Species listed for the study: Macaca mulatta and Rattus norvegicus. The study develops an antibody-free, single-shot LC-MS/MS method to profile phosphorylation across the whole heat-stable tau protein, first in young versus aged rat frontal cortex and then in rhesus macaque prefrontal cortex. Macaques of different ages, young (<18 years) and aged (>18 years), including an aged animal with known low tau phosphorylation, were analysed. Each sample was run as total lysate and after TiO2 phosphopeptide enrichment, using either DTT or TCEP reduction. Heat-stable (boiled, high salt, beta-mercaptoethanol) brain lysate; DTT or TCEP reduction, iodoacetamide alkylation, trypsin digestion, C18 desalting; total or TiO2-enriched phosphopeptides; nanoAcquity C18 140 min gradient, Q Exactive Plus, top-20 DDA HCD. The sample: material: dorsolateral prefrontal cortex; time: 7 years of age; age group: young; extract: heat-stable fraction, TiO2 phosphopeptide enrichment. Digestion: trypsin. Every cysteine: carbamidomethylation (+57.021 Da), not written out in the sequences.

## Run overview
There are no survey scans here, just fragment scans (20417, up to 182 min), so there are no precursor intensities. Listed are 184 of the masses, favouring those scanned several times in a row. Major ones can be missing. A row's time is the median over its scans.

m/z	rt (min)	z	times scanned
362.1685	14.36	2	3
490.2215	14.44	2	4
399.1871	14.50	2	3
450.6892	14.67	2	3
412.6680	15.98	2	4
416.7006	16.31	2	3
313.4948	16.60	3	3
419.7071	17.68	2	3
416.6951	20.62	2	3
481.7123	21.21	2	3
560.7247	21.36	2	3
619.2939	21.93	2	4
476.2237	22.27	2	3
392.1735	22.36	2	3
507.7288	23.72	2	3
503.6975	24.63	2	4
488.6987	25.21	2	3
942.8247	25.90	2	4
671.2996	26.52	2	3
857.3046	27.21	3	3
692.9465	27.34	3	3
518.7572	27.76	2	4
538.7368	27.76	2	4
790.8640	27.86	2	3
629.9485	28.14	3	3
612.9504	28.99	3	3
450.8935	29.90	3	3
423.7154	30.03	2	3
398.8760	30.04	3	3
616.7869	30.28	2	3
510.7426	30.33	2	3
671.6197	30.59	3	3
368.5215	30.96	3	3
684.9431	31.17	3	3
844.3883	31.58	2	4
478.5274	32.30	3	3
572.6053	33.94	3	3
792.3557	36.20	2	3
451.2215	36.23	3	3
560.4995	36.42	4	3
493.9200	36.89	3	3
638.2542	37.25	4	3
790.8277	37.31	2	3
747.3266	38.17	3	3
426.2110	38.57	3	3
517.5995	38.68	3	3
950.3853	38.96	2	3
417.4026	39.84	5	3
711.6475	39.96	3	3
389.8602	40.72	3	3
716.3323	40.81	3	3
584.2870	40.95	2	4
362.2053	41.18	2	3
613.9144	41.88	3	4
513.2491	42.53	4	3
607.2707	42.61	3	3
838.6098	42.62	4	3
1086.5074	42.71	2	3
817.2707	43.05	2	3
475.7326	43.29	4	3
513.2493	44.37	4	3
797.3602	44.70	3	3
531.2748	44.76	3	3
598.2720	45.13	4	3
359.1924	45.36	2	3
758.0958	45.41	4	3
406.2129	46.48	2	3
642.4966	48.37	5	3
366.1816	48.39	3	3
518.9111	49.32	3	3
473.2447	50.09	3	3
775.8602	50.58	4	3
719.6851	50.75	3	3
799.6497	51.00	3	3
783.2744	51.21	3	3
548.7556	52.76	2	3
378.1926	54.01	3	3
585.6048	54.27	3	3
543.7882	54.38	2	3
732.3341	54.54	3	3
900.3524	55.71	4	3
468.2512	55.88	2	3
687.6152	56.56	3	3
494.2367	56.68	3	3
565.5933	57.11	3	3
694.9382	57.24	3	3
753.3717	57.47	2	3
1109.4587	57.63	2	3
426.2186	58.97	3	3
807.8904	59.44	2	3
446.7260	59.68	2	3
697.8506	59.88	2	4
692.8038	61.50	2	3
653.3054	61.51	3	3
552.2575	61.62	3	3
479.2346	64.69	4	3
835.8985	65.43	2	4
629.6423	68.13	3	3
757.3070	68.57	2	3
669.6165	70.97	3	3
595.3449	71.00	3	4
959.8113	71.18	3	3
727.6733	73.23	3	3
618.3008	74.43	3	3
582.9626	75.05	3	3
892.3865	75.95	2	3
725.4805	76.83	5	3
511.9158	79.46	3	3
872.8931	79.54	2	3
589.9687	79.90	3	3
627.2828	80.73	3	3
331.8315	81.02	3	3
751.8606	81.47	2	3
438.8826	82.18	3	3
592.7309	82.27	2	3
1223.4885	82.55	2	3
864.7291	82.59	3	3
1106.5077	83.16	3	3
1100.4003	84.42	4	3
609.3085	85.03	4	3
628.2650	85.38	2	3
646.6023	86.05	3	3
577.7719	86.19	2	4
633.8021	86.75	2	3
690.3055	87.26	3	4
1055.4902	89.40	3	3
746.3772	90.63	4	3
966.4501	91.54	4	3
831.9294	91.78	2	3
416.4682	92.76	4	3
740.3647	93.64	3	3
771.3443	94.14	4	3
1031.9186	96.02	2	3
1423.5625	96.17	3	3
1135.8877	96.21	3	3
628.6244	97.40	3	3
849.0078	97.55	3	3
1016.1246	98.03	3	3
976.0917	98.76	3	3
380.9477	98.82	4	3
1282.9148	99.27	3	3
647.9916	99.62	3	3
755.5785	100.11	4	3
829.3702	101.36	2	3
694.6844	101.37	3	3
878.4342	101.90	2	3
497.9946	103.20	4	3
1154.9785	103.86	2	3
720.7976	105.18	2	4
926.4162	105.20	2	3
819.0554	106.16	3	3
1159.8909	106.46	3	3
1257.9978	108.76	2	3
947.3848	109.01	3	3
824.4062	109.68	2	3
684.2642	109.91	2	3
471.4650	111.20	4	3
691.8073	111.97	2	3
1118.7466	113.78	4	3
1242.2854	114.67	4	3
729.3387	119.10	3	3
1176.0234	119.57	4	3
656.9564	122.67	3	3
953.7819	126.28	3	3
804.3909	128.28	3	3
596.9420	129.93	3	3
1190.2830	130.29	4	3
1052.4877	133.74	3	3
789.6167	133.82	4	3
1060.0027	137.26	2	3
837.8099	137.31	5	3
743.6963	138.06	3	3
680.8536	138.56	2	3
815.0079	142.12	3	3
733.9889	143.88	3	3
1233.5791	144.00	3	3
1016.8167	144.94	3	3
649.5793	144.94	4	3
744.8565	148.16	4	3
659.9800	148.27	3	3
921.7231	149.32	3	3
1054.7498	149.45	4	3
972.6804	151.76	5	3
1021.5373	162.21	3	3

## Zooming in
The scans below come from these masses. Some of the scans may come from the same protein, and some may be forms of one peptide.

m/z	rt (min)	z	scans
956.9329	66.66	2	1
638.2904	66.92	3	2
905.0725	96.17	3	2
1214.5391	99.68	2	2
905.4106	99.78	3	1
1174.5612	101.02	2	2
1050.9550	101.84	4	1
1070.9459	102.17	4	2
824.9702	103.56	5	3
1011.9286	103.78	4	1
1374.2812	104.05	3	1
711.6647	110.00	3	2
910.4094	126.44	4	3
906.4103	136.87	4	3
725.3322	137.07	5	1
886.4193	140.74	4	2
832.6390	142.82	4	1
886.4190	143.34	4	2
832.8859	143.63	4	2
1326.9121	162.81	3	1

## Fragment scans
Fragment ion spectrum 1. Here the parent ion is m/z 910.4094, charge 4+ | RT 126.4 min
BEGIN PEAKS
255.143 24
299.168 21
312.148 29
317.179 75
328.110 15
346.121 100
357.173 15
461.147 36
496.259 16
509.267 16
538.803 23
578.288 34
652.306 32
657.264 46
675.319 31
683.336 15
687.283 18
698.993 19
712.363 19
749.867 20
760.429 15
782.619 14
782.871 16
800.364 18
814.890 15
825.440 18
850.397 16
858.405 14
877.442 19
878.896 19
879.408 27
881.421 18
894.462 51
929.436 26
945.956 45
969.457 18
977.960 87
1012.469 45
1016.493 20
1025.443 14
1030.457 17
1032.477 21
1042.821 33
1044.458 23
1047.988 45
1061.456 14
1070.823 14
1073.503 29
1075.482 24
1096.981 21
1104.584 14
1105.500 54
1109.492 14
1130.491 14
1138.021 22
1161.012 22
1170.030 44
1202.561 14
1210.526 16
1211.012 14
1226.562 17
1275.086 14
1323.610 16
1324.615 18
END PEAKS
Suggested sequence: SKTPPSNLS[+79.9663]PIEDAS[+79.9663]PTEELRQAAEM[+15.9949]EELHR
Reliability: 0.90
From: Bassoon presynaptic cytomatrix protein (BSN, F7G7A7)
Assignments: 683.34 y5; 1030.46 y8; 749.87 y12^2+; 878.90 y14^2+; 929.44 y15^2+; 977.96 y16^2+; 652.31 y16^3+; 1061.46 y17^2+; 1096.98 y18^2+; 317.18 b3; 712.36 b7; 825.44 b8; 1202.56 b11; 945.96 y16-64^2+; 969.46 y16-17^2+; 1012.47 y17-98^2+; 1047.99 y18-98^2+; 1105.50 y19-98^2+; 1170.03 y20-98^2+; 1226.56 y21-98^2+; 1275.09 y22-98^2+; 299.17 b3-18; 894.46 b9-98; 496.26 b10-98^2+; 1104.58 b11-98; 509.27 PPSNL internal

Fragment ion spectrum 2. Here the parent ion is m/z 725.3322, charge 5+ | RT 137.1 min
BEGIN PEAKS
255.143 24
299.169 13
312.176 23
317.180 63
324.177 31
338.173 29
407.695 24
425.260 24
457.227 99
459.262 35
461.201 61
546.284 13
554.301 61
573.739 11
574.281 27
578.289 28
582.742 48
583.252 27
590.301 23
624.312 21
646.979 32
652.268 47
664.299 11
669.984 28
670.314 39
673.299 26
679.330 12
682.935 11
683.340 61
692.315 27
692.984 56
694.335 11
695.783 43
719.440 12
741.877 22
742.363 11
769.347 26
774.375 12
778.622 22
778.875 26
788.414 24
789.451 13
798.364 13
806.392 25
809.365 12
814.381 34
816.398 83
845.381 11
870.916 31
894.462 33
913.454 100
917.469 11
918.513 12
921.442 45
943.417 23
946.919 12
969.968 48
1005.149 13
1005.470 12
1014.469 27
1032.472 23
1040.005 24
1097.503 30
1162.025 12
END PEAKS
Relative to scan 1, the neutral mass is about 15.98 Da lighter. The peaks in common include that scan's b3 and y5. Moved by the same mass, divided by the ion's charge: that scan's y8 to 1014.47, y12^2+ to 741.88, y14^2+ to 870.92, y15^2+ to 921.44, y16^2+ to 969.97.
Suggested sequence: SKTPPSNLS[+79.9663]PIEDAS[+79.9663]PTEELRQAAEMEELHR
Reliability: 0.60
Runners-up: SKTPPS[+79.9663]NLSPIEDAS[+79.9663]PTEELRQAAEMEELHR (0.30)
From: Bassoon presynaptic cytomatrix protein (BSN, F7G7A7)
Assignments, assuming the first: 312.18 y2; 425.26 y3; 554.30 y4; 683.34 y5; 814.38 y6; 407.70 y6^2+; 943.42 y7; 1014.47 y8; 457.23 y11^3+; 741.88 y12^2+; 806.39 y13^2+; 870.92 y14^2+; 921.44 y15^2+; 969.97 y16^2+; 646.98 y16^3+; 845.38 y21^3+; 317.18 b3; 1040.01 y18-98^2+; 1097.50 y19-98^2+; 1162.03 y20-98^2+; 299.17 b3-18; 894.46 b9-98

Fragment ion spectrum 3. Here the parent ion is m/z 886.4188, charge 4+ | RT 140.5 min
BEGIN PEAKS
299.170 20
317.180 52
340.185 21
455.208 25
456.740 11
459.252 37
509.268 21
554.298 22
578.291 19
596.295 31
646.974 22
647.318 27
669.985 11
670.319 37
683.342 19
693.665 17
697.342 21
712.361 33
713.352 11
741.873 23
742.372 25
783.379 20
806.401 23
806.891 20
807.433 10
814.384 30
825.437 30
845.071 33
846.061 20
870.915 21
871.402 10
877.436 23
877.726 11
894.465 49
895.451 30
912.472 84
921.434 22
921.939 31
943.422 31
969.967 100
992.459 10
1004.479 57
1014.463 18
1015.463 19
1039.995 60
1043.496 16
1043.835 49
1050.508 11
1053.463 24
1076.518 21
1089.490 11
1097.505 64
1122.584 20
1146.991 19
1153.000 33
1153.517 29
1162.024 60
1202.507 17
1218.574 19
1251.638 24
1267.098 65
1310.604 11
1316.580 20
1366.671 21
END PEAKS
Compared with scan 1, the neutral mass is about 95.96 Da lighter. The peaks in common include scan 1's b3, b7, b8 and y5.
Suggested sequence: SKTPPSNLSPIEDAS[+79.9663]PTEELRQAAEMEELHR
Reliability: 0.99
From: Bassoon presynaptic cytomatrix protein (BSN, F7G7A7)
Assignments: 554.30 y4; 683.34 y5; 814.38 y6; 943.42 y7; 1014.46 y8; 741.87 y12^2+; 806.40 y13^2+; 870.92 y14^2+; 921.43 y15^2+; 969.97 y16^2+; 646.97 y16^3+; 1053.46 y17^2+; 877.73 y22^3+; 317.18 b3; 712.36 b7; 825.44 b8; 912.47 b9; 456.74 b9^2+; 1251.64 b12; 1366.67 b13; 1004.48 y17-98^2+; 1040.00 y18-98^2+; 1097.51 y19-98^2+; 1162.02 y20-98^2+; 1202.51 y20-17^2+; 1218.57 y21-98^2+; 1267.10 y22-98^2+; 1310.60 y23-98^2+; 299.17 b3-18; 807.43 b8-18; 894.47 b9-18; 895.45 b9-17; 340.19 PIE internal; 455.21 PIED internal; 509.27 PPSNL internal; 742.37 y12^2+ isotope; 921.94 y15^2+ isotope; 1015.46 y8 isotope

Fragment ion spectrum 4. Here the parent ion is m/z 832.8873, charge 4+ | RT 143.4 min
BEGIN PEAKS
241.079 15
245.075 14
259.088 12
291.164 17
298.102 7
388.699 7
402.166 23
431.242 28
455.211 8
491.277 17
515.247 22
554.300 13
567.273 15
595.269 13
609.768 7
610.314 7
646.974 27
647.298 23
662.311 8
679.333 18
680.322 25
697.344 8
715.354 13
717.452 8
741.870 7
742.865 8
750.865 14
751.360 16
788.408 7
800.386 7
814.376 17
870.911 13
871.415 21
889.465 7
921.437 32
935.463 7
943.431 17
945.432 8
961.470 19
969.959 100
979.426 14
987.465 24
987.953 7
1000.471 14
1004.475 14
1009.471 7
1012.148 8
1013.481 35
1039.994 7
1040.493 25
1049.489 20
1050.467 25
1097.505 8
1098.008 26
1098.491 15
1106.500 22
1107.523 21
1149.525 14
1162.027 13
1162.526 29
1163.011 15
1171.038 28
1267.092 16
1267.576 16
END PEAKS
Suggested sequence: TPPSNLSPIEDAS[+79.9663]PTEELRQAAEMEELHR via the M+1 peak
Reliability: 0.99
From: Bassoon presynaptic cytomatrix protein (BSN, F7G7A7) (or a close relative)
Assignments: 554.30 y4; 814.38 y6; 943.43 y7; 741.87 y12^2+; 870.91 y14^2+; 921.44 y15^2+; 969.96 y16^2+; 646.97 y16^3+; 610.31 b6; 697.34 b7; 1004.48 y17-98^2+; 1039.99 y18-98^2+; 1097.51 y19-98^2+; 1162.03 y20-98^2+; 1267.09 y22-98^2+; 679.33 b7-18; 680.32 b7-17; 889.47 b9-18; 455.21 PIED internal; 871.42 y14^2+ isotope; 1040.49 y18-98^2+ isotope; 1098.01 y19-98^2+ isotope; 1162.53 y20-98^2+ isotope

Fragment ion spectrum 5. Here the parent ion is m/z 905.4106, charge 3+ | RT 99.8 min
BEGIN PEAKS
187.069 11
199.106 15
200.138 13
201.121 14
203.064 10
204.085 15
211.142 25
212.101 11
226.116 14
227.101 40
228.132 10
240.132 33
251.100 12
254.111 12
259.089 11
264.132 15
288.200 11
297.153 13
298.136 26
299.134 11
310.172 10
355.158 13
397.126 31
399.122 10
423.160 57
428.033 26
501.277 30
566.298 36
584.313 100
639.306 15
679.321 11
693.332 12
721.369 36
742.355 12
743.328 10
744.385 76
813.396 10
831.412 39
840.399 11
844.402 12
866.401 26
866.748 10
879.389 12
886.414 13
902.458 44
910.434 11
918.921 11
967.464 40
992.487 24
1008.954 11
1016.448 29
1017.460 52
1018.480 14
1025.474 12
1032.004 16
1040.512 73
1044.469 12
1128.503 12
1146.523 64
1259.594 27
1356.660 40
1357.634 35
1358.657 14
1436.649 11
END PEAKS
Suggested sequence: ERSKT[+79.9663]PPSNLS[+79.9663]PIEDASPTEELR via the M+1 peak
Reliability: 0.70
Runners-up: ERSKTPPS[+79.9663]NLS[+79.9663]PIEDASPTEELR via the M+1 peak (0.05); ERSKT[+79.9663]PPS[+79.9663]NLSPIEDASPTEELR via the M+1 peak (0.05); anything else (0.20)
From: Bassoon presynaptic cytomatrix protein (BSN, F7G7A7)
Assignments, assuming the first: 288.20 y2; 744.39 y6; 831.41 y7; 902.46 y8; 1146.52 y10; 1259.59 y11; 1356.66 y12; 1016.45 y18^2+; 501.28 b4; 813.40 y7-18; 1128.50 y10-18; 967.46 y18-98^2+; 584.31 b5-98; 299.13 PSN internal

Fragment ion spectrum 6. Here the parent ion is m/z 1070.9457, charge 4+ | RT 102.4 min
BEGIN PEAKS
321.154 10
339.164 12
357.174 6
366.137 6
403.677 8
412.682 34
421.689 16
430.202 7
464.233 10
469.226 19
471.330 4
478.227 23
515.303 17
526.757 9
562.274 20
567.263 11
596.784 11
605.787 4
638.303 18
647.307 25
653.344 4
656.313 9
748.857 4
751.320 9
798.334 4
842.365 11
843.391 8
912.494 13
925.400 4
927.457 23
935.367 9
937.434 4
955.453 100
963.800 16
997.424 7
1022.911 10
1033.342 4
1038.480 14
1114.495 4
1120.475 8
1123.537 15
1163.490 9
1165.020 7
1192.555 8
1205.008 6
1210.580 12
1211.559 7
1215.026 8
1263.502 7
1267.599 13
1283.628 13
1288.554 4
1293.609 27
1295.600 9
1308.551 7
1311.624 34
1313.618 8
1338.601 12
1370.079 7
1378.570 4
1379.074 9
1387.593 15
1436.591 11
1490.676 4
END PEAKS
Suggested sequence: SRGEHSSTLPASTPSYTSGTS[+79.9663]PTSLSSLEEDSDS[+79.9663]S[+79.9663]PSRR
Reliability: 0.25
Runners-up: SRGEHSSTLPASTPS[+79.9663]YTSGTSPTSLSSLEEDSDS[+79.9663]S[+79.9663]PSRR (0.10); SRGEHSSTLPASTPSYTSGTSPTSLSSLEEDS[+79.9663]DS[+79.9663]S[+79.9663]PSRR (0.10); SRGEHSSTLPASTPSYTS[+79.9663]GTSPTSLSSLEEDSDS[+79.9663]S[+79.9663]PSRR (0.05); anything else (0.50)
From: Bassoon presynaptic cytomatrix protein (BSN, F7G7A7), if the peptide is right
Assignments, assuming the first: 515.30 y4; 430.20 b4; 567.26 b5; 842.37 b8; 421.69 b8^2+; 955.45 b9; 478.23 b9^2+; 526.76 b10^2+; 1123.54 b11; 562.27 b11^2+; 1210.58 b12; 605.79 b12^2+; 1311.62 b13; 656.31 b13^2+; 751.32 y6-98; 1033.34 y8-18; 1436.59 y26-98^2+; 412.68 b8-18^2+; 937.43 b9-18; 469.23 b9-18^2+; 1192.56 b12-18; 596.78 b12-18^2+; 1293.61 b13-18; 647.31 b13-18^2+; 927.46 a9; 1283.63 a13; 357.17 PAST internal

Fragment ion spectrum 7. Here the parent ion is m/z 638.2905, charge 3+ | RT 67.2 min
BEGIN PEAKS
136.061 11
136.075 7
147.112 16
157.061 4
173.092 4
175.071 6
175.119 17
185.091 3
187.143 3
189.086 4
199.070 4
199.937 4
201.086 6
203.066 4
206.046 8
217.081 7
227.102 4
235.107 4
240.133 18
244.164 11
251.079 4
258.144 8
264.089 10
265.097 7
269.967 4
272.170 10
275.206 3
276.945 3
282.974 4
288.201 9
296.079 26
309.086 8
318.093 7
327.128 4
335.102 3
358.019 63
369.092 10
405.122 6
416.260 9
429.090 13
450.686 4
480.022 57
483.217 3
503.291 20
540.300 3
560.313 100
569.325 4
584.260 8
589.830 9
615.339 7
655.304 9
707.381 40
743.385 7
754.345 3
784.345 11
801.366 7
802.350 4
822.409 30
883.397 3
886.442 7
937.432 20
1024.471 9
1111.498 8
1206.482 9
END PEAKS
Suggested sequence: EKQDTAESSDDFGSQLR
Reliability: 0.99
From: Bassoon presynaptic cytomatrix protein (BSN, F7G7A7)
Assignments: 175.12 y1; 288.20 y2; 416.26 y3; 503.29 y4; 560.31 y5; 707.38 y6; 822.41 y7; 937.43 y8; 1024.47 y9; 1111.50 y10; 258.14 b2; 802.35 b7; 1206.48 b11; 883.40 y16-18^2+; 240.13 b2-18; 185.09 b3-17^2+; 483.22 b4-18; 584.26 b5-18; 655.30 b6-18; 784.35 b7-18; 157.06 SS-18 internal; 173.09 TA internal; 175.07 SS internal; 189.09 DT-28 internal; 199.07 DT-18 internal; 201.09 AE internal; 203.07 SD internal; 217.08 DT internal; 318.09 SDD internal; 405.12 SSDD internal

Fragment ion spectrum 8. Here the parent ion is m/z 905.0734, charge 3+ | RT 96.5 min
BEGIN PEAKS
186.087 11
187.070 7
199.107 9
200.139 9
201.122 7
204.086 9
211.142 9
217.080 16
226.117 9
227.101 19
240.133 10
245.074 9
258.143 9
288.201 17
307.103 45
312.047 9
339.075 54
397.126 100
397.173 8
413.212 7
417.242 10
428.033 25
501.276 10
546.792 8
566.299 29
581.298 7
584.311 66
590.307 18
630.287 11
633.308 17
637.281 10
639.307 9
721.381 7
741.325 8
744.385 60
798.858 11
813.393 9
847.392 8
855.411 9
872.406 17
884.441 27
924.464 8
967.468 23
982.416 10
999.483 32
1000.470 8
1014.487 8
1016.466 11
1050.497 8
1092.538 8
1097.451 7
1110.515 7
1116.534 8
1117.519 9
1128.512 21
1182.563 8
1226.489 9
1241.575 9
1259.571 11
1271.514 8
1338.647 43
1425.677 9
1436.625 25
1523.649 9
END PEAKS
Suggested sequence: ERSKT[+79.9663]PPSNLSPIEDAS[+79.9663]PTEELR
Reliability: 0.80
Runners-up: ERS[+79.9663]KTPPSNLSPIEDAS[+79.9663]PTEELR (0.05); anything else (0.15)
From: Bassoon presynaptic cytomatrix protein (BSN, F7G7A7)
Assignments, assuming the first: 288.20 y2; 417.24 y3; 744.39 y6; 982.42 y8; 1097.45 y9; 1226.49 y10; 1436.63 y12; 1523.65 y13; 1016.47 y18^2+; 501.28 b4; 884.44 y8-98; 999.48 y9-98; 1128.51 y10-98; 1338.65 y12-98; 1425.68 y13-98; 967.47 y18-98^2+; 584.31 b5-98; 546.79 b10-98^2+; 1259.57 b11-18; 590.31 b11-98^2+; 630.29 b11-18^2+; 872.41 precursor-98^3+; 187.07 DA internal; 199.11 PT internal; 201.12 LS internal; 211.14 PI internal; 217.08 ED-28 internal; 245.07 ED internal

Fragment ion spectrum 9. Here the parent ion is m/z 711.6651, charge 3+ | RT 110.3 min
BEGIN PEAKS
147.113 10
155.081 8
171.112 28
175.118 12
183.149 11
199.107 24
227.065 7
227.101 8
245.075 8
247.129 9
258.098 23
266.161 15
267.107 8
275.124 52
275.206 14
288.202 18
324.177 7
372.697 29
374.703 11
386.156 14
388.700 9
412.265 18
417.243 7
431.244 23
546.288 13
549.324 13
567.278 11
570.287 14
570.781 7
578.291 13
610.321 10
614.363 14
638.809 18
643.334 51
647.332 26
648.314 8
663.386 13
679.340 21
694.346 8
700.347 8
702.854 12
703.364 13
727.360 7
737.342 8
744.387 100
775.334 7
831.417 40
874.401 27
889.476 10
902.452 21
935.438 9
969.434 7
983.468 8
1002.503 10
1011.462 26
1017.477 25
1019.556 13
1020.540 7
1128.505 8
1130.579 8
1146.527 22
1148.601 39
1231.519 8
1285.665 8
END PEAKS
Suggested sequence: TPPSNLS[+79.9663]PIEDASPTEELR
Reliability: 0.98
From: Bassoon presynaptic cytomatrix protein (BSN, F7G7A7) (or a close relative)
Assignments: 175.12 y1; 288.20 y2; 417.24 y3; 546.29 y4; 647.33 y5; 744.39 y6; 372.70 y6^2+; 831.42 y7; 902.45 y8; 1017.48 y9; 1146.53 y10; 199.11 b2; 610.32 b6; 1231.52 b11; 727.36 y6-17; 1128.51 y10-18; 679.34 b7-98; 889.48 b9-98; 969.43 b9-18; 171.11 a2; 227.07 ED-18 internal; 245.08 ED internal

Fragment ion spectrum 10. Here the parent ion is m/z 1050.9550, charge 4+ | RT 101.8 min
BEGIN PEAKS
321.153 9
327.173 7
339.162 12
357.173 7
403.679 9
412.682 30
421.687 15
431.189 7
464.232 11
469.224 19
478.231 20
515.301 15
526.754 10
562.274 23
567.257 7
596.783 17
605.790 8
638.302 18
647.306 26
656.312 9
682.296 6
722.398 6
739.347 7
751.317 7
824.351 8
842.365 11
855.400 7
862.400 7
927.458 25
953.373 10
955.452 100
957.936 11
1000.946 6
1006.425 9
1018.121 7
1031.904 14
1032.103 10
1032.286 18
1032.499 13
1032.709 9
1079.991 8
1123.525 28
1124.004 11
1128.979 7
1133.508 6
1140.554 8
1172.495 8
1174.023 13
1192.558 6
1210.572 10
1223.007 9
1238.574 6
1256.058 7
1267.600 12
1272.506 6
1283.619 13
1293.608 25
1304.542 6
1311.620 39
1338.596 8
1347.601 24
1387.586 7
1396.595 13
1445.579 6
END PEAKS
Suggested sequence: SRGEHSSTLPASTPSYTSGTSPTSLSSLEEDSDS[+79.9663]S[+79.9663]PSRR
Reliability: 0.50
Runners-up: SRGEHSSTLPASTPSYTSGTSPTSLSSLEEDS[+79.9663]DSS[+79.9663]PSRR (0.10); SRGEHSSTLPASTPSYTSGTSPTSLS[+79.9663]SLEEDSDSS[+79.9663]PSRR (0.05); SRGEHSSTLPASTPSYTSGTSPTS[+79.9663]LSSLEEDSDSS[+79.9663]PSRR (0.05); anything else (0.30)
From: Bassoon presynaptic cytomatrix protein (BSN, F7G7A7), if the peptide is right
Assignments, assuming the first: 515.30 y4; 682.30 y5; 1445.58 y26^2+; 567.26 b5; 842.37 b8; 421.69 b8^2+; 955.45 b9; 478.23 b9^2+; 526.75 b10^2+; 562.27 b11^2+; 1210.57 b12; 605.79 b12^2+; 1311.62 b13; 656.31 b13^2+; 751.32 y6-98; 953.37 y8-98; 1006.43 y18-98^2+; 1128.98 y21-98^2+; 1172.50 y22-98^2+; 1223.01 y23-98^2+; 1304.54 y24-98^2+; 1396.60 y26-98^2+; 824.35 b8-18; 412.68 b8-18^2+; 469.22 b9-18^2+; 1192.56 b12-18; 596.78 b12-18^2+; 1293.61 b13-18; 647.31 b13-18^2+; 739.35 b15-18^2+; 927.46 a9; 1283.62 a13; 357.17 PAST internal

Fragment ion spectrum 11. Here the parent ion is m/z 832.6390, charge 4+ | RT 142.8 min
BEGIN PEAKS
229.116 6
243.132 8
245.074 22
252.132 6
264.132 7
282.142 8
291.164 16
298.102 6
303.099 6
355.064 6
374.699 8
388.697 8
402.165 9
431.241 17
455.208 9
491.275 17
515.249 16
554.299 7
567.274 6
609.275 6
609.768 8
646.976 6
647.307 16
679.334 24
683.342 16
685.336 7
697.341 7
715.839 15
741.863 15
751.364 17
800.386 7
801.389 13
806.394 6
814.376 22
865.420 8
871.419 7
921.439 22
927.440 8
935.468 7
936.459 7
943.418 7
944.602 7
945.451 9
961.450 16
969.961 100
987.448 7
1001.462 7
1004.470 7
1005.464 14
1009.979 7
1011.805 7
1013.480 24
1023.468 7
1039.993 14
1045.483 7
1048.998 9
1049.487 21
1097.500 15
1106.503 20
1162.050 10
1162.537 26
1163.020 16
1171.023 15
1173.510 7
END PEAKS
Suggested sequence: TPPSNLS[+79.9663]PIEDASPTEELRQAAEMEELHR
Reliability: 0.45
Runners-up: T[+79.9663]PPSNLSPIEDASPTEELRQAAEMEELHR (0.40); TPPS[+79.9663]NLSPIEDASPTEELRQAAEMEELHR (0.10)
From: Bassoon presynaptic cytomatrix protein (BSN, F7G7A7) (or a close relative)
Assignments, assuming the first: 554.30 y4; 683.34 y5; 814.38 y6; 943.42 y7; 685.34 y11^2+; 741.86 y12^2+; 806.39 y13^2+; 921.44 y15^2+; 969.96 y16^2+; 646.98 y16^3+; 1013.48 y17^2+; 1049.00 y18^2+; 1106.50 y19^2+; 1171.02 y20^2+; 987.45 b9; 961.45 y16-17^2+; 1004.47 y17-18^2+; 1039.99 y18-18^2+; 1097.50 y19-18^2+; 1162.54 y20-17^2+; 679.33 b7-98; 243.13 IE internal; 245.07 ED internal; 264.13 PPS-18 internal; 282.14 PPS internal; 455.21 PIED internal

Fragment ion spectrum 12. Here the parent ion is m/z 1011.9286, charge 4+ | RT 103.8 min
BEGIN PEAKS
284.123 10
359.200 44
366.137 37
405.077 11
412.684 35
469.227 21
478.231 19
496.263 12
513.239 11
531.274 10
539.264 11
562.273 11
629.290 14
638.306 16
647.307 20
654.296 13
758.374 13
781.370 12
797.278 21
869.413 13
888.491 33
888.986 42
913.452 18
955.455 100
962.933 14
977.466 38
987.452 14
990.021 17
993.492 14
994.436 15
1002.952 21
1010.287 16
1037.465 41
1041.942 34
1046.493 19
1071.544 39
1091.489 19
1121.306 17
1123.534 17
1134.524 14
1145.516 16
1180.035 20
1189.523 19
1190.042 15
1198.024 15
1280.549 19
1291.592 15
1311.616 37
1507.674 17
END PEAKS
Suggested sequence: SRGEHSSTLPASTPSYTSGTSPTSLSSLEEDS[+79.9663]DSS[+79.9663]PSR
Reliability: 0.40
Runners-up: SRGEHSSTLPASTPSYTSGTSPTSLSSLEEDSDS[+79.9663]S[+79.9663]PSR (0.30); SRGEHSSTLPASTPSYTSGTSPTSLSSLEEDS[+79.9663]DS[+79.9663]SPSR (0.10); anything else (0.20)
From: Bassoon presynaptic cytomatrix protein (BSN, F7G7A7), if the peptide is right
Assignments, assuming the first: 359.20 y3; 1010.29 y8; 654.30 b6; 955.46 b9; 478.23 b9^2+; 1123.53 b11; 562.27 b11^2+; 1311.62 b13; 1002.95 b20^2+; 1046.49 b21^2+; 1145.52 b23^2+; 797.28 y7-98; 1121.31 y9-18; 412.68 b8-18^2+; 469.23 b9-18^2+; 647.31 b13-18^2+; 994.44 b20-17^2+; 1037.47 b21-18^2+; 1180.04 b24-18^2+; 987.45 precursor-98^4+

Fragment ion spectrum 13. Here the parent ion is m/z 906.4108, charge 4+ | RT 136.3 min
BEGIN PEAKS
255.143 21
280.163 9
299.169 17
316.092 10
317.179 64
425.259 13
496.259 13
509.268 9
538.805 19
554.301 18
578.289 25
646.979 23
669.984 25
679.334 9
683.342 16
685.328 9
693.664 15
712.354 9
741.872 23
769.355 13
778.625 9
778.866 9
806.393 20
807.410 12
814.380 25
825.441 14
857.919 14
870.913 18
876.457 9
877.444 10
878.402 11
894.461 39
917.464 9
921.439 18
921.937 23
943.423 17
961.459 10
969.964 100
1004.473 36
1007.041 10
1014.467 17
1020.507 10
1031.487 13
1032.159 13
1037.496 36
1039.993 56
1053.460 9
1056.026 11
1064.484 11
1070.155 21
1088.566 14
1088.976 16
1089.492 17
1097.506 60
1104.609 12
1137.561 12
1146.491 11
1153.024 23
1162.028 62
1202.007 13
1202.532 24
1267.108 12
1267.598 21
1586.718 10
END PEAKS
Against scan 3, the neutral mass is about 79.97 Da heavier. The peaks in common include that scan's y8, y12^2+, y13^2+, y14^2+, y15^2+, y16^2+, y16^3+ and y17^2+.
Suggested sequence: SKTPPSNLS[+79.9663]PIEDAS[+79.9663]PTEELRQAAEMEELHR
Reliability: 0.99
From: Bassoon presynaptic cytomatrix protein (BSN, F7G7A7)
Assignments: 425.26 y3; 554.30 y4; 683.34 y5; 814.38 y6; 943.42 y7; 1014.47 y8; 685.33 y11^2+; 741.87 y12^2+; 806.39 y13^2+; 870.91 y14^2+; 921.44 y15^2+; 969.96 y16^2+; 646.98 y16^3+; 1053.46 y17^2+; 1088.98 y18^2+; 1146.49 y19^2+; 317.18 b3; 712.35 b7; 825.44 b8; 1089.49 b10; 961.46 y16-17^2+; 1004.47 y17-98^2+; 1039.99 y18-98^2+; 1097.51 y19-98^2+; 1162.03 y20-98^2+; 1202.01 y20-18^2+; 299.17 b3-18; 894.46 b9-98; 496.26 b10-98^2+; 509.27 PPSNL internal; 921.94 y15^2+ isotope

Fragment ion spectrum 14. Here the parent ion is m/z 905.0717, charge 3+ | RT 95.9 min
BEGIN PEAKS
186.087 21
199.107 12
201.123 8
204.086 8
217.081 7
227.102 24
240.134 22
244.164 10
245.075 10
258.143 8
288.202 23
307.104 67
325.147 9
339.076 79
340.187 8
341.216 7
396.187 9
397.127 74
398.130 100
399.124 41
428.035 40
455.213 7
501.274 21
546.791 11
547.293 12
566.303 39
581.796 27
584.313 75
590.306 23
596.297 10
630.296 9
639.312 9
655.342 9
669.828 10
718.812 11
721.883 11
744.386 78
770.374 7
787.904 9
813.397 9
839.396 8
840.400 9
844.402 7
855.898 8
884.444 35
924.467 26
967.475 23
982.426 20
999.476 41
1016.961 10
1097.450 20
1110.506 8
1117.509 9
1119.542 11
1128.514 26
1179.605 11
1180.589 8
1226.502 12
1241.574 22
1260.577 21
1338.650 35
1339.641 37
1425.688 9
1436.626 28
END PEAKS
Suggested sequence: ERSKT[+79.9663]PPSNLSPIEDAS[+79.9663]PTEELR
Reliability: 0.80
Runners-up: anything else (0.20)
From: Bassoon presynaptic cytomatrix protein (BSN, F7G7A7), if the peptide is right
Assignments: 288.20 y2; 744.39 y6; 982.43 y8; 1097.45 y9; 1226.50 y10; 1436.63 y12; 718.81 y12^2+; 501.27 b4; 813.40 y7-98; 884.44 y8-98; 999.48 y9-98; 1128.51 y10-98; 1338.65 y12-98; 669.83 y12-98^2+; 1425.69 y13-98; 967.48 y18-98^2+; 584.31 b5-98; 546.79 b10-98^2+; 1179.61 b11-98; 1260.58 b11-17; 590.31 b11-98^2+; 630.30 b11-18^2+; 340.19 PIE internal; 396.19 PPSN internal; 455.21 PIED internal; 547.29 b10-98^2+ isotope

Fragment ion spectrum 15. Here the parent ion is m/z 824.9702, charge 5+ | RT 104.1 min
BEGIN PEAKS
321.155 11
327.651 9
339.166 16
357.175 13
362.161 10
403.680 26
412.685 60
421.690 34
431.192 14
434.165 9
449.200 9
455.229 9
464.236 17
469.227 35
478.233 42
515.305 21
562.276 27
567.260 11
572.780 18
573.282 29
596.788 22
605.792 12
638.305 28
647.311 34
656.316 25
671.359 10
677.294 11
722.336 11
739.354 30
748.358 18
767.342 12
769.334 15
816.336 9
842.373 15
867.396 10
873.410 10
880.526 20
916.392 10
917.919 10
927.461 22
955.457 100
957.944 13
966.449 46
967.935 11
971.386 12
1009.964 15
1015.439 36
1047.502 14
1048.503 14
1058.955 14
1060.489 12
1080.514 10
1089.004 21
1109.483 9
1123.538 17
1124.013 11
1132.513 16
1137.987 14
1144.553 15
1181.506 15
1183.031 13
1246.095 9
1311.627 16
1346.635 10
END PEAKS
Suggested sequence: SRGEHSSTLPASTPSYTSGTSPTSLSSLEEDSDSS[+79.9663]PSRR
Reliability: 0.75
Runners-up: SRGEHSSTLPASTPSYTSGTSPTSLSSLEEDSDS[+79.9663]SPSRR (0.15)
From: Bassoon presynaptic cytomatrix protein (BSN, F7G7A7)
Assignments, assuming the first: 515.31 y4; 769.33 y6; 971.39 y8; 816.34 y14^2+; 916.39 y16^2+; 1015.44 y18^2+; 677.29 y18^3+; 1058.96 y19^2+; 1109.48 y20^2+; 1137.99 y21^2+; 1181.51 y22^2+; 567.26 b5; 327.65 b6^2+; 842.37 b8; 421.69 b8^2+; 955.46 b9; 478.23 b9^2+; 1123.54 b11; 562.28 b11^2+; 605.79 b12^2+; 1311.63 b13; 656.32 b13^2+; 748.36 b15^2+; 671.36 y6-98; 873.41 y8-98; 767.34 y14-98^2+; 867.40 y16-98^2+; 917.92 y17-98^2+; 966.45 y18-98^2+; 1009.96 y19-98^2+; 1060.49 y20-98^2+; 1089.00 y21-98^2+; 1132.51 y22-98^2+; 1183.03 y23-98^2+; 362.16 b7-18^2+; 412.69 b8-18^2+; 469.23 b9-18^2+; 596.79 b12-18^2+; 647.31 b13-18^2+; 739.35 b15-18^2+; 927.46 a9; 357.18 PAST internal; 449.20 TPSY internal

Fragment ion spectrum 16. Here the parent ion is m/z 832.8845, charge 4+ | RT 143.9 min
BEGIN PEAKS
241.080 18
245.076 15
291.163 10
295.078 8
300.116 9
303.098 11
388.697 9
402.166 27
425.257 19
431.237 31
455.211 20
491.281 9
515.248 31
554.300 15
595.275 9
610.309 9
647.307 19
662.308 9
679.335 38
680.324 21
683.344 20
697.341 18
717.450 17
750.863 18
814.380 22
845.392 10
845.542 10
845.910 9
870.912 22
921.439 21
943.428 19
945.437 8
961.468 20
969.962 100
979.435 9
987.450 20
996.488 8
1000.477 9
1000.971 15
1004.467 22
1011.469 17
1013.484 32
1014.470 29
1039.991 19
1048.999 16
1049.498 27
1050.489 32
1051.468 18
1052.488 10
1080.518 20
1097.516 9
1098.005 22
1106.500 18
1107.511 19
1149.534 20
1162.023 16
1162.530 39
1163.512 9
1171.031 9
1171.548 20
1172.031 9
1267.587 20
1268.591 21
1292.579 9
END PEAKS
Suggested sequence: TPPSNLS[+79.9663]PIEDASPTEELRQAAEMEELHR via the M+1 peak
Reliability: 0.75
Runners-up: T[+79.9663]PPSNLSPIEDASPTEELRQAAEMEELHR via the M+1 peak (0.15); TPPSNLSPIEDAS[+79.9663]PTEELRQAAEMEELHR via the M+1 peak (0.05)
From: Bassoon presynaptic cytomatrix protein (BSN, F7G7A7) (or a close relative)
Assignments, assuming the first: 425.26 y3; 554.30 y4; 683.34 y5; 814.38 y6; 943.43 y7; 1014.47 y8; 870.91 y14^2+; 921.44 y15^2+; 969.96 y16^2+; 1013.48 y17^2+; 1049.00 y18^2+; 1106.50 y19^2+; 1171.03 y20^2+; 1011.47 y26^3+; 610.31 b6; 987.45 b9; 1004.47 y17-18^2+; 1039.99 y18-18^2+; 1097.52 y19-18^2+; 1098.01 y19-17^2+; 1162.02 y20-18^2+; 1162.53 y20-17^2+; 1267.59 y22-17^2+; 679.34 b7-98; 245.08 ED internal; 455.21 PIED internal; 1049.50 y18^2+ isotope

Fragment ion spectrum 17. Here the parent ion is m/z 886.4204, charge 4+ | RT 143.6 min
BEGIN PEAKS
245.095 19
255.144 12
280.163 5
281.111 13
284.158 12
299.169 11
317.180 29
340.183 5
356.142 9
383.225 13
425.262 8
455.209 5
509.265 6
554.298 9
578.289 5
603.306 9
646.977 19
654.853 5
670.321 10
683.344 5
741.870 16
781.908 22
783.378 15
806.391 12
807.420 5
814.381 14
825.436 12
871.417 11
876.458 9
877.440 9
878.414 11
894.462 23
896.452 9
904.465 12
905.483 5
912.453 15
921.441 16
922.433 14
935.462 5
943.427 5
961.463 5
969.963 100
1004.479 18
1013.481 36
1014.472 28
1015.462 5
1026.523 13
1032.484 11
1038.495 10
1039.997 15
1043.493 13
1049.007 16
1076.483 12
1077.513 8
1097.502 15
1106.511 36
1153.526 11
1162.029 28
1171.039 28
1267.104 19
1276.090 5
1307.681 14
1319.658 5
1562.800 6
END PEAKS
The same precursor as scan 3, but 3 min later. A modification may sit on another residue here, which would move the fragments between the two sites. Shared peaks include scan 3's y6, y7, y8, y12^2+, y13^2+, y15^2+, y16^2+ and y16^3+.
Suggested sequence: SKTPPSNLS[+79.9663]PIEDASPTEELRQAAEMEELHR
Reliability: 0.90
Runners-up: SKTPPS[+79.9663]NLSPIEDASPTEELRQAAEMEELHR (0.05)
From: Bassoon presynaptic cytomatrix protein (BSN, F7G7A7)
Assignments, assuming the first: 425.26 y3; 554.30 y4; 683.34 y5; 814.38 y6; 943.43 y7; 1014.47 y8; 741.87 y12^2+; 806.39 y13^2+; 921.44 y15^2+; 969.96 y16^2+; 646.98 y16^3+; 1013.48 y17^2+; 1049.01 y18^2+; 1106.51 y19^2+; 1171.04 y20^2+; 1276.09 y22^2+; 317.18 b3; 825.44 b8; 912.45 y15-18^2+; 961.46 y16-17^2+; 1004.48 y17-18^2+; 1040.00 y18-18^2+; 1097.50 y19-18^2+; 1162.03 y20-18^2+; 1267.10 y22-18^2+; 299.17 b3-18; 807.42 b8-18; 894.46 b9-98; 1038.50 b20-98^2+; 340.18 PIE internal; 455.21 PIED internal; 509.27 PPSNL internal

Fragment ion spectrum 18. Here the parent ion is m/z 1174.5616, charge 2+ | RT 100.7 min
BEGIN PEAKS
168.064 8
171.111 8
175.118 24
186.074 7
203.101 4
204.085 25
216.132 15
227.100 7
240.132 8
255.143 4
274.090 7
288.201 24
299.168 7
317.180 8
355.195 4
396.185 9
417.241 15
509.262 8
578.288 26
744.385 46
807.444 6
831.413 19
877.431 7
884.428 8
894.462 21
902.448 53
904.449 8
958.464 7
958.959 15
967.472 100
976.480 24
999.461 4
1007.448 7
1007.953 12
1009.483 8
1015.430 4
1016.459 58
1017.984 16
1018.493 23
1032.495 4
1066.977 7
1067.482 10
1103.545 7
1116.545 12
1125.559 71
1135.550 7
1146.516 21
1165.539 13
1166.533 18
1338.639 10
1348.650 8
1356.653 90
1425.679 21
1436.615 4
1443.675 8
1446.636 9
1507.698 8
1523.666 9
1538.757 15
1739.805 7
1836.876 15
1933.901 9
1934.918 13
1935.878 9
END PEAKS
Relative to scan 9, this peptide measures about 215.14 Da heavier. The peaks in common include scan 9's y1, y2, y3, y6, y7, y8 and y10. Moved by the same mass: that scan's b11 to 1446.64 (b13 here).
Suggested sequence: SKTPPSNLS[+79.9663]PIEDASPTEELR
Reliability: 0.85
Runners-up: anything else (0.15)
From: Bassoon presynaptic cytomatrix protein (BSN, F7G7A7)
Assignments: 175.12 y1; 288.20 y2; 417.24 y3; 744.39 y6; 831.41 y7; 902.45 y8; 1146.52 y10; 1356.65 y12; 1016.46 y18^2+; 1066.98 y19^2+; 216.13 b2; 317.18 b3; 1446.64 b13; 999.46 y9-18; 1338.64 y12-18; 1425.68 y13-98; 1538.76 y14-98; 1836.88 y17-98; 967.47 y18-98^2+; 1007.45 y18-18^2+; 1007.95 y18-17^2+; 1017.98 y19-98^2+; 299.17 b3-18; 894.46 b9-98; 1348.65 b13-98; 1125.56 precursor-98^2+; 1165.54 precursor-18^2+; 396.19 PPSN internal; 1018.49 y19-98^2+ isotope; 1067.48 y19^2+ isotope

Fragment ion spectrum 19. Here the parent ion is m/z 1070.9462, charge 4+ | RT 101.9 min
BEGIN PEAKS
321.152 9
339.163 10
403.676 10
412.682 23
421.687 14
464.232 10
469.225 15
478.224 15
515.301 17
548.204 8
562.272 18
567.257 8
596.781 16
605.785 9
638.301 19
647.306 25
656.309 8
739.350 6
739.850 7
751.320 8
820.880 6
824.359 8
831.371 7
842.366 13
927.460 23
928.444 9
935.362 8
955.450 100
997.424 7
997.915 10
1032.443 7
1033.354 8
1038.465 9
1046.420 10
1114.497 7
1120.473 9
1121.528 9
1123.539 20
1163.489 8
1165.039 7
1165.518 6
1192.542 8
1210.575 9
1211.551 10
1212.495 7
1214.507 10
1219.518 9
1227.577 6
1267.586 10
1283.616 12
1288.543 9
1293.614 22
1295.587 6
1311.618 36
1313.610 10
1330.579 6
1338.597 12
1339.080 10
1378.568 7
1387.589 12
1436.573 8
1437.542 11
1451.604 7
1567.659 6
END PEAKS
Suggested sequence: unassigned

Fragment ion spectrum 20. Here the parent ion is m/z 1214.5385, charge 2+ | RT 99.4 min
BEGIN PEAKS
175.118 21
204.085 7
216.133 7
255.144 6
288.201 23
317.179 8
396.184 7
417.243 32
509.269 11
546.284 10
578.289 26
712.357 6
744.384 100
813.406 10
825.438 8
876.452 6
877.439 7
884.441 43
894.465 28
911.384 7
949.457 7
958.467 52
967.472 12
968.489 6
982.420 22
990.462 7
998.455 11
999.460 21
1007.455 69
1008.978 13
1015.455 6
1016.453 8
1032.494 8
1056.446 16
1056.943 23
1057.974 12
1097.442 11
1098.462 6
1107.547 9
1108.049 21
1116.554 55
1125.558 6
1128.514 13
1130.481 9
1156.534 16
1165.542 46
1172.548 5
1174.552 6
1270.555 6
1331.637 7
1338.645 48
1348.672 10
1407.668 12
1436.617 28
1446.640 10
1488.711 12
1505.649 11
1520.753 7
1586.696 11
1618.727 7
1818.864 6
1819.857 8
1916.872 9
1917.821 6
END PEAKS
Compared with scan 18, the neutral mass is about 79.95 Da heavier. The peaks in common include scan 18's b2, b3, b13, y1, y2, y3 and y6. Moved by the same mass, divided by the ion's charge: scan 18's y7 to 911.38, y8 to 982.42, y12 to 1436.62, y18^2+ to 1056.45.
Suggested sequence: SKTPPSNLS[+79.9663]PIEDAS[+79.9663]PTEELR
Reliability: 0.99
From: Bassoon presynaptic cytomatrix protein (BSN, F7G7A7)
Assignments: 175.12 y1; 288.20 y2; 417.24 y3; 546.28 y4; 744.38 y6; 911.38 y7; 982.42 y8; 1097.44 y9; 1436.62 y12; 1056.45 y18^2+; 216.13 b2; 317.18 b3; 712.36 b7; 825.44 b8; 1446.64 b13; 813.41 y7-98; 884.44 y8-98; 999.46 y9-98; 1128.51 y10-98; 1338.65 y12-98; 1505.65 y13-98; 1618.73 y14-98; 1007.46 y18-98^2+; 1057.97 y19-98^2+; 1098.46 y19-17^2+; 894.47 b9-98; 1348.67 b13-98; 1586.70 b15-98; 1165.54 precursor-98^2+; 396.18 PPSN internal; 509.27 PPSNL internal; 1056.94 y18^2+ isotope

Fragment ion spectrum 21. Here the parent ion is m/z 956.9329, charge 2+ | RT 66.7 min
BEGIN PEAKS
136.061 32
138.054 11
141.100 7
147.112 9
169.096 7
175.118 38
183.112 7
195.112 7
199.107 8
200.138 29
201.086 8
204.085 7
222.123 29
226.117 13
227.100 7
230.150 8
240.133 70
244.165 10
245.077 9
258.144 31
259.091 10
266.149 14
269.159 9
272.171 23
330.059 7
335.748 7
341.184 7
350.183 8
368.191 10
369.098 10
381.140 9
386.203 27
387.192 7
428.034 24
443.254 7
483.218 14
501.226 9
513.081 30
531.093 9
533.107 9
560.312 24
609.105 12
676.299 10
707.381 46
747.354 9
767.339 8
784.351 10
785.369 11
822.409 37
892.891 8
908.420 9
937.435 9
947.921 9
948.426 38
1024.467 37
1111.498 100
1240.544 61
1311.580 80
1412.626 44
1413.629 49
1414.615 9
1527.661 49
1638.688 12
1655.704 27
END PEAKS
The same neutral mass as scan 7, in a different charge state. Recurring here: that scan's b2, y1, y5, y6, y7, y8, y9 and y10.
Suggested sequence: EKQDTAESSDDFGSQLR
Reliability: 0.99
From: Bassoon presynaptic cytomatrix protein (BSN, F7G7A7)
Assignments: 175.12 y1; 560.31 y5; 707.38 y6; 822.41 y7; 937.44 y8; 1024.47 y9; 1111.50 y10; 1240.54 y11; 1311.58 y12; 1412.63 y13; 1527.66 y14; 1655.70 y15; 258.14 b2; 386.20 b3; 501.23 b4; 1638.69 y15-17; 240.13 b2-18; 368.19 b3-18; 483.22 b4-18; 784.35 b7-18; 230.15 a2; 947.92 precursor-18^2+; 201.09 AE internal; 1413.63 y13 isotope

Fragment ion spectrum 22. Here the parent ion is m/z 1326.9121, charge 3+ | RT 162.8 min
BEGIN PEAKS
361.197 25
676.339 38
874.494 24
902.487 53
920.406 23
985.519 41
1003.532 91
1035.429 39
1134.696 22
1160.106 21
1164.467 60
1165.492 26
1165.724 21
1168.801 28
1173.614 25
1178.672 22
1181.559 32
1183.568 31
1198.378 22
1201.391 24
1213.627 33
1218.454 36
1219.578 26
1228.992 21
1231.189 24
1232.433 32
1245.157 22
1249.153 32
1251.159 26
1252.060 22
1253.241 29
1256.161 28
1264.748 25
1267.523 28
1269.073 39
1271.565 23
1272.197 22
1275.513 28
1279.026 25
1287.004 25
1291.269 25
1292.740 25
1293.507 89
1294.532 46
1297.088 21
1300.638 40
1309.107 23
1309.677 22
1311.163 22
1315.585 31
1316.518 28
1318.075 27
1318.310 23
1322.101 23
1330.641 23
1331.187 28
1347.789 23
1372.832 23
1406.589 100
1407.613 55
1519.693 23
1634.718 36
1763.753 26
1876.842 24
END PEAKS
Suggested sequence: [-17.0265]-QRPHSLSITPEAFDS[+79.9663]DEELEDILEEDEDSVEWR
Reliability: 0.85
Runners-up: anything else (0.15)
From: Bassoon presynaptic cytomatrix protein (BSN, F7G7A7)
Assignments: 361.20 y2; 676.34 y5; 920.41 y7; 1035.43 y8; 1164.47 y9; 1293.51 y10; 1406.59 y11; 1519.69 y12; 1634.72 y13; 1763.75 y14; 1876.84 y15; 902.49 b8; 1003.53 b9; 1275.51 y10-18; 985.52 b9-18

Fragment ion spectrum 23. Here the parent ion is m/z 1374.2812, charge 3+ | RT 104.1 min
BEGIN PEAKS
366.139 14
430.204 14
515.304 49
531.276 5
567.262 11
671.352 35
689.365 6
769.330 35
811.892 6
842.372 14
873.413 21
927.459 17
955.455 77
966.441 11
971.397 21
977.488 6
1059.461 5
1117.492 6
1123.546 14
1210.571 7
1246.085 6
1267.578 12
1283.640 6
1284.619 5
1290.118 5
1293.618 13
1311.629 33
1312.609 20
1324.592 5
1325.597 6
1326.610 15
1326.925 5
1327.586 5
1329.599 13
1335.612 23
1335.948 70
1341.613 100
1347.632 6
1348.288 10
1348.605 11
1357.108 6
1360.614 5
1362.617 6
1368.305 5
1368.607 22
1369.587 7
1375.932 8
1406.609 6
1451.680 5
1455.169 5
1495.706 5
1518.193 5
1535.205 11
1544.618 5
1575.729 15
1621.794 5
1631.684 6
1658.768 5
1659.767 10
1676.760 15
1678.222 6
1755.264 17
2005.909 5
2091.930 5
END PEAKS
Suggested sequence: SRGEHSSTLPASTPSYTSGTSPTSLSSLEEDSDSS[+79.9663]PSRR
Reliability: 0.80
Runners-up: SRGEHSSTLPASTPSYTSGTSPTSLSSLEEDSDS[+79.9663]SPSRR (0.05); anything else (0.15)
From: Bassoon presynaptic cytomatrix protein (BSN, F7G7A7)
Assignments, assuming the first: 515.30 y4; 769.33 y6; 971.40 y8; 1544.62 y13; 430.20 b4; 567.26 b5; 842.37 b8; 955.46 b9; 1123.55 b11; 1210.57 b12; 1311.63 b13; 1495.71 b15; 1658.77 b16; 2091.93 b21; 1518.19 b30^2+; 1575.73 b31^2+; 1676.76 b33^2+; 671.35 y6-98; 873.41 y8-98; 1117.49 y10-98; 966.44 y18-98^2+; 1293.62 b13-18; 927.46 a9; 1341.61 precursor-98^3+; 1368.61 precursor-17^3+; 1659.77 b16 isotope

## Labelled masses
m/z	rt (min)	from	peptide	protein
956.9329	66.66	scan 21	EKQDTAESSDDFGSQLR	BSN
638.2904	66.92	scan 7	EKQDTAESSDDFGSQLR	BSN
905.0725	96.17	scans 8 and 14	ERSKT[+79.9663]PPSNLSPIEDAS[+79.9663]PTEELR (site uncertain)	BSN
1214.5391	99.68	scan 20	SKTPPSNLS[+79.9663]PIEDAS[+79.9663]PTEELR	BSN
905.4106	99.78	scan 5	ERSKT[+79.9663]PPSNLS[+79.9663]PIEDASPTEELR via the M+1 peak (site uncertain)	BSN
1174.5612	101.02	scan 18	SKTPPSNLS[+79.9663]PIEDASPTEELR	BSN
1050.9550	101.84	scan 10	SRGEHSSTLPASTPSYTSGTSPTSLSSLEEDSDS[+79.9663]S[+79.9663]PSRR (only a guess)	BSN, if the peptide is right
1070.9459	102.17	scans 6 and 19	SRGEHSSTLPASTPSYTSGTS[+79.9663]PTSLSSLEEDSDS[+79.9663]S[+79.9663]PSRR (only a guess)	BSN, if the peptide is right
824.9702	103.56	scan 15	SRGEHSSTLPASTPSYTSGTSPTSLSSLEEDSDSS[+79.9663]PSRR (site uncertain)	BSN
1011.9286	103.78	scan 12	SRGEHSSTLPASTPSYTSGTSPTSLSSLEEDS[+79.9663]DSS[+79.9663]PSR (only a guess)	BSN, if the peptide is right
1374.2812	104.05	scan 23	SRGEHSSTLPASTPSYTSGTSPTSLSSLEEDSDSS[+79.9663]PSRR (site uncertain)	BSN
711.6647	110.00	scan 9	TPPSNLS[+79.9663]PIEDASPTEELR	BSN (or a close relative)
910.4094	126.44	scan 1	SKTPPSNLS[+79.9663]PIEDAS[+79.9663]PTEELRQAAEM[+15.9949]EELHR	BSN
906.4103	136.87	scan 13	SKTPPSNLS[+79.9663]PIEDAS[+79.9663]PTEELRQAAEMEELHR	BSN
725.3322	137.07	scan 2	SKTPPSNLS[+79.9663]PIEDAS[+79.9663]PTEELRQAAEMEELHR (site uncertain)	BSN
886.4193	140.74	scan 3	SKTPPSNLSPIEDAS[+79.9663]PTEELRQAAEMEELHR	BSN
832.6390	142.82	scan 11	TPPSNLS[+79.9663]PIEDASPTEELRQAAEMEELHR (site uncertain)	BSN (or a close relative)
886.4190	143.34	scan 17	SKTPPSNLS[+79.9663]PIEDASPTEELRQAAEMEELHR (site uncertain)	BSN
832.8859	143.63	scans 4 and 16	TPPSNLSPIEDAS[+79.9663]PTEELRQAAEMEELHR via the M+1 peak	BSN (or a close relative)
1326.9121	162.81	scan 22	[-17.0265]-QRPHSLSITPEAFDS[+79.9663]DEELEDILEEDEDSVEWR	BSN

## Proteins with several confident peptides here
- Scans 1, 2, 3, 4, 5, 7, 8, 9, 11, 13, 15, 16, 17, 18, 20, 21, 22 and 23: 8 peptides of Bassoon presynaptic cytomatrix protein (BSN, F7G7A7). These scans cover residues 539-571, 575-591, 755-793 and 868-900 of its 3722 residues. 2 of the peptides could also come from a close relative. Scans 6, 10, 12 and 14 may belong here too.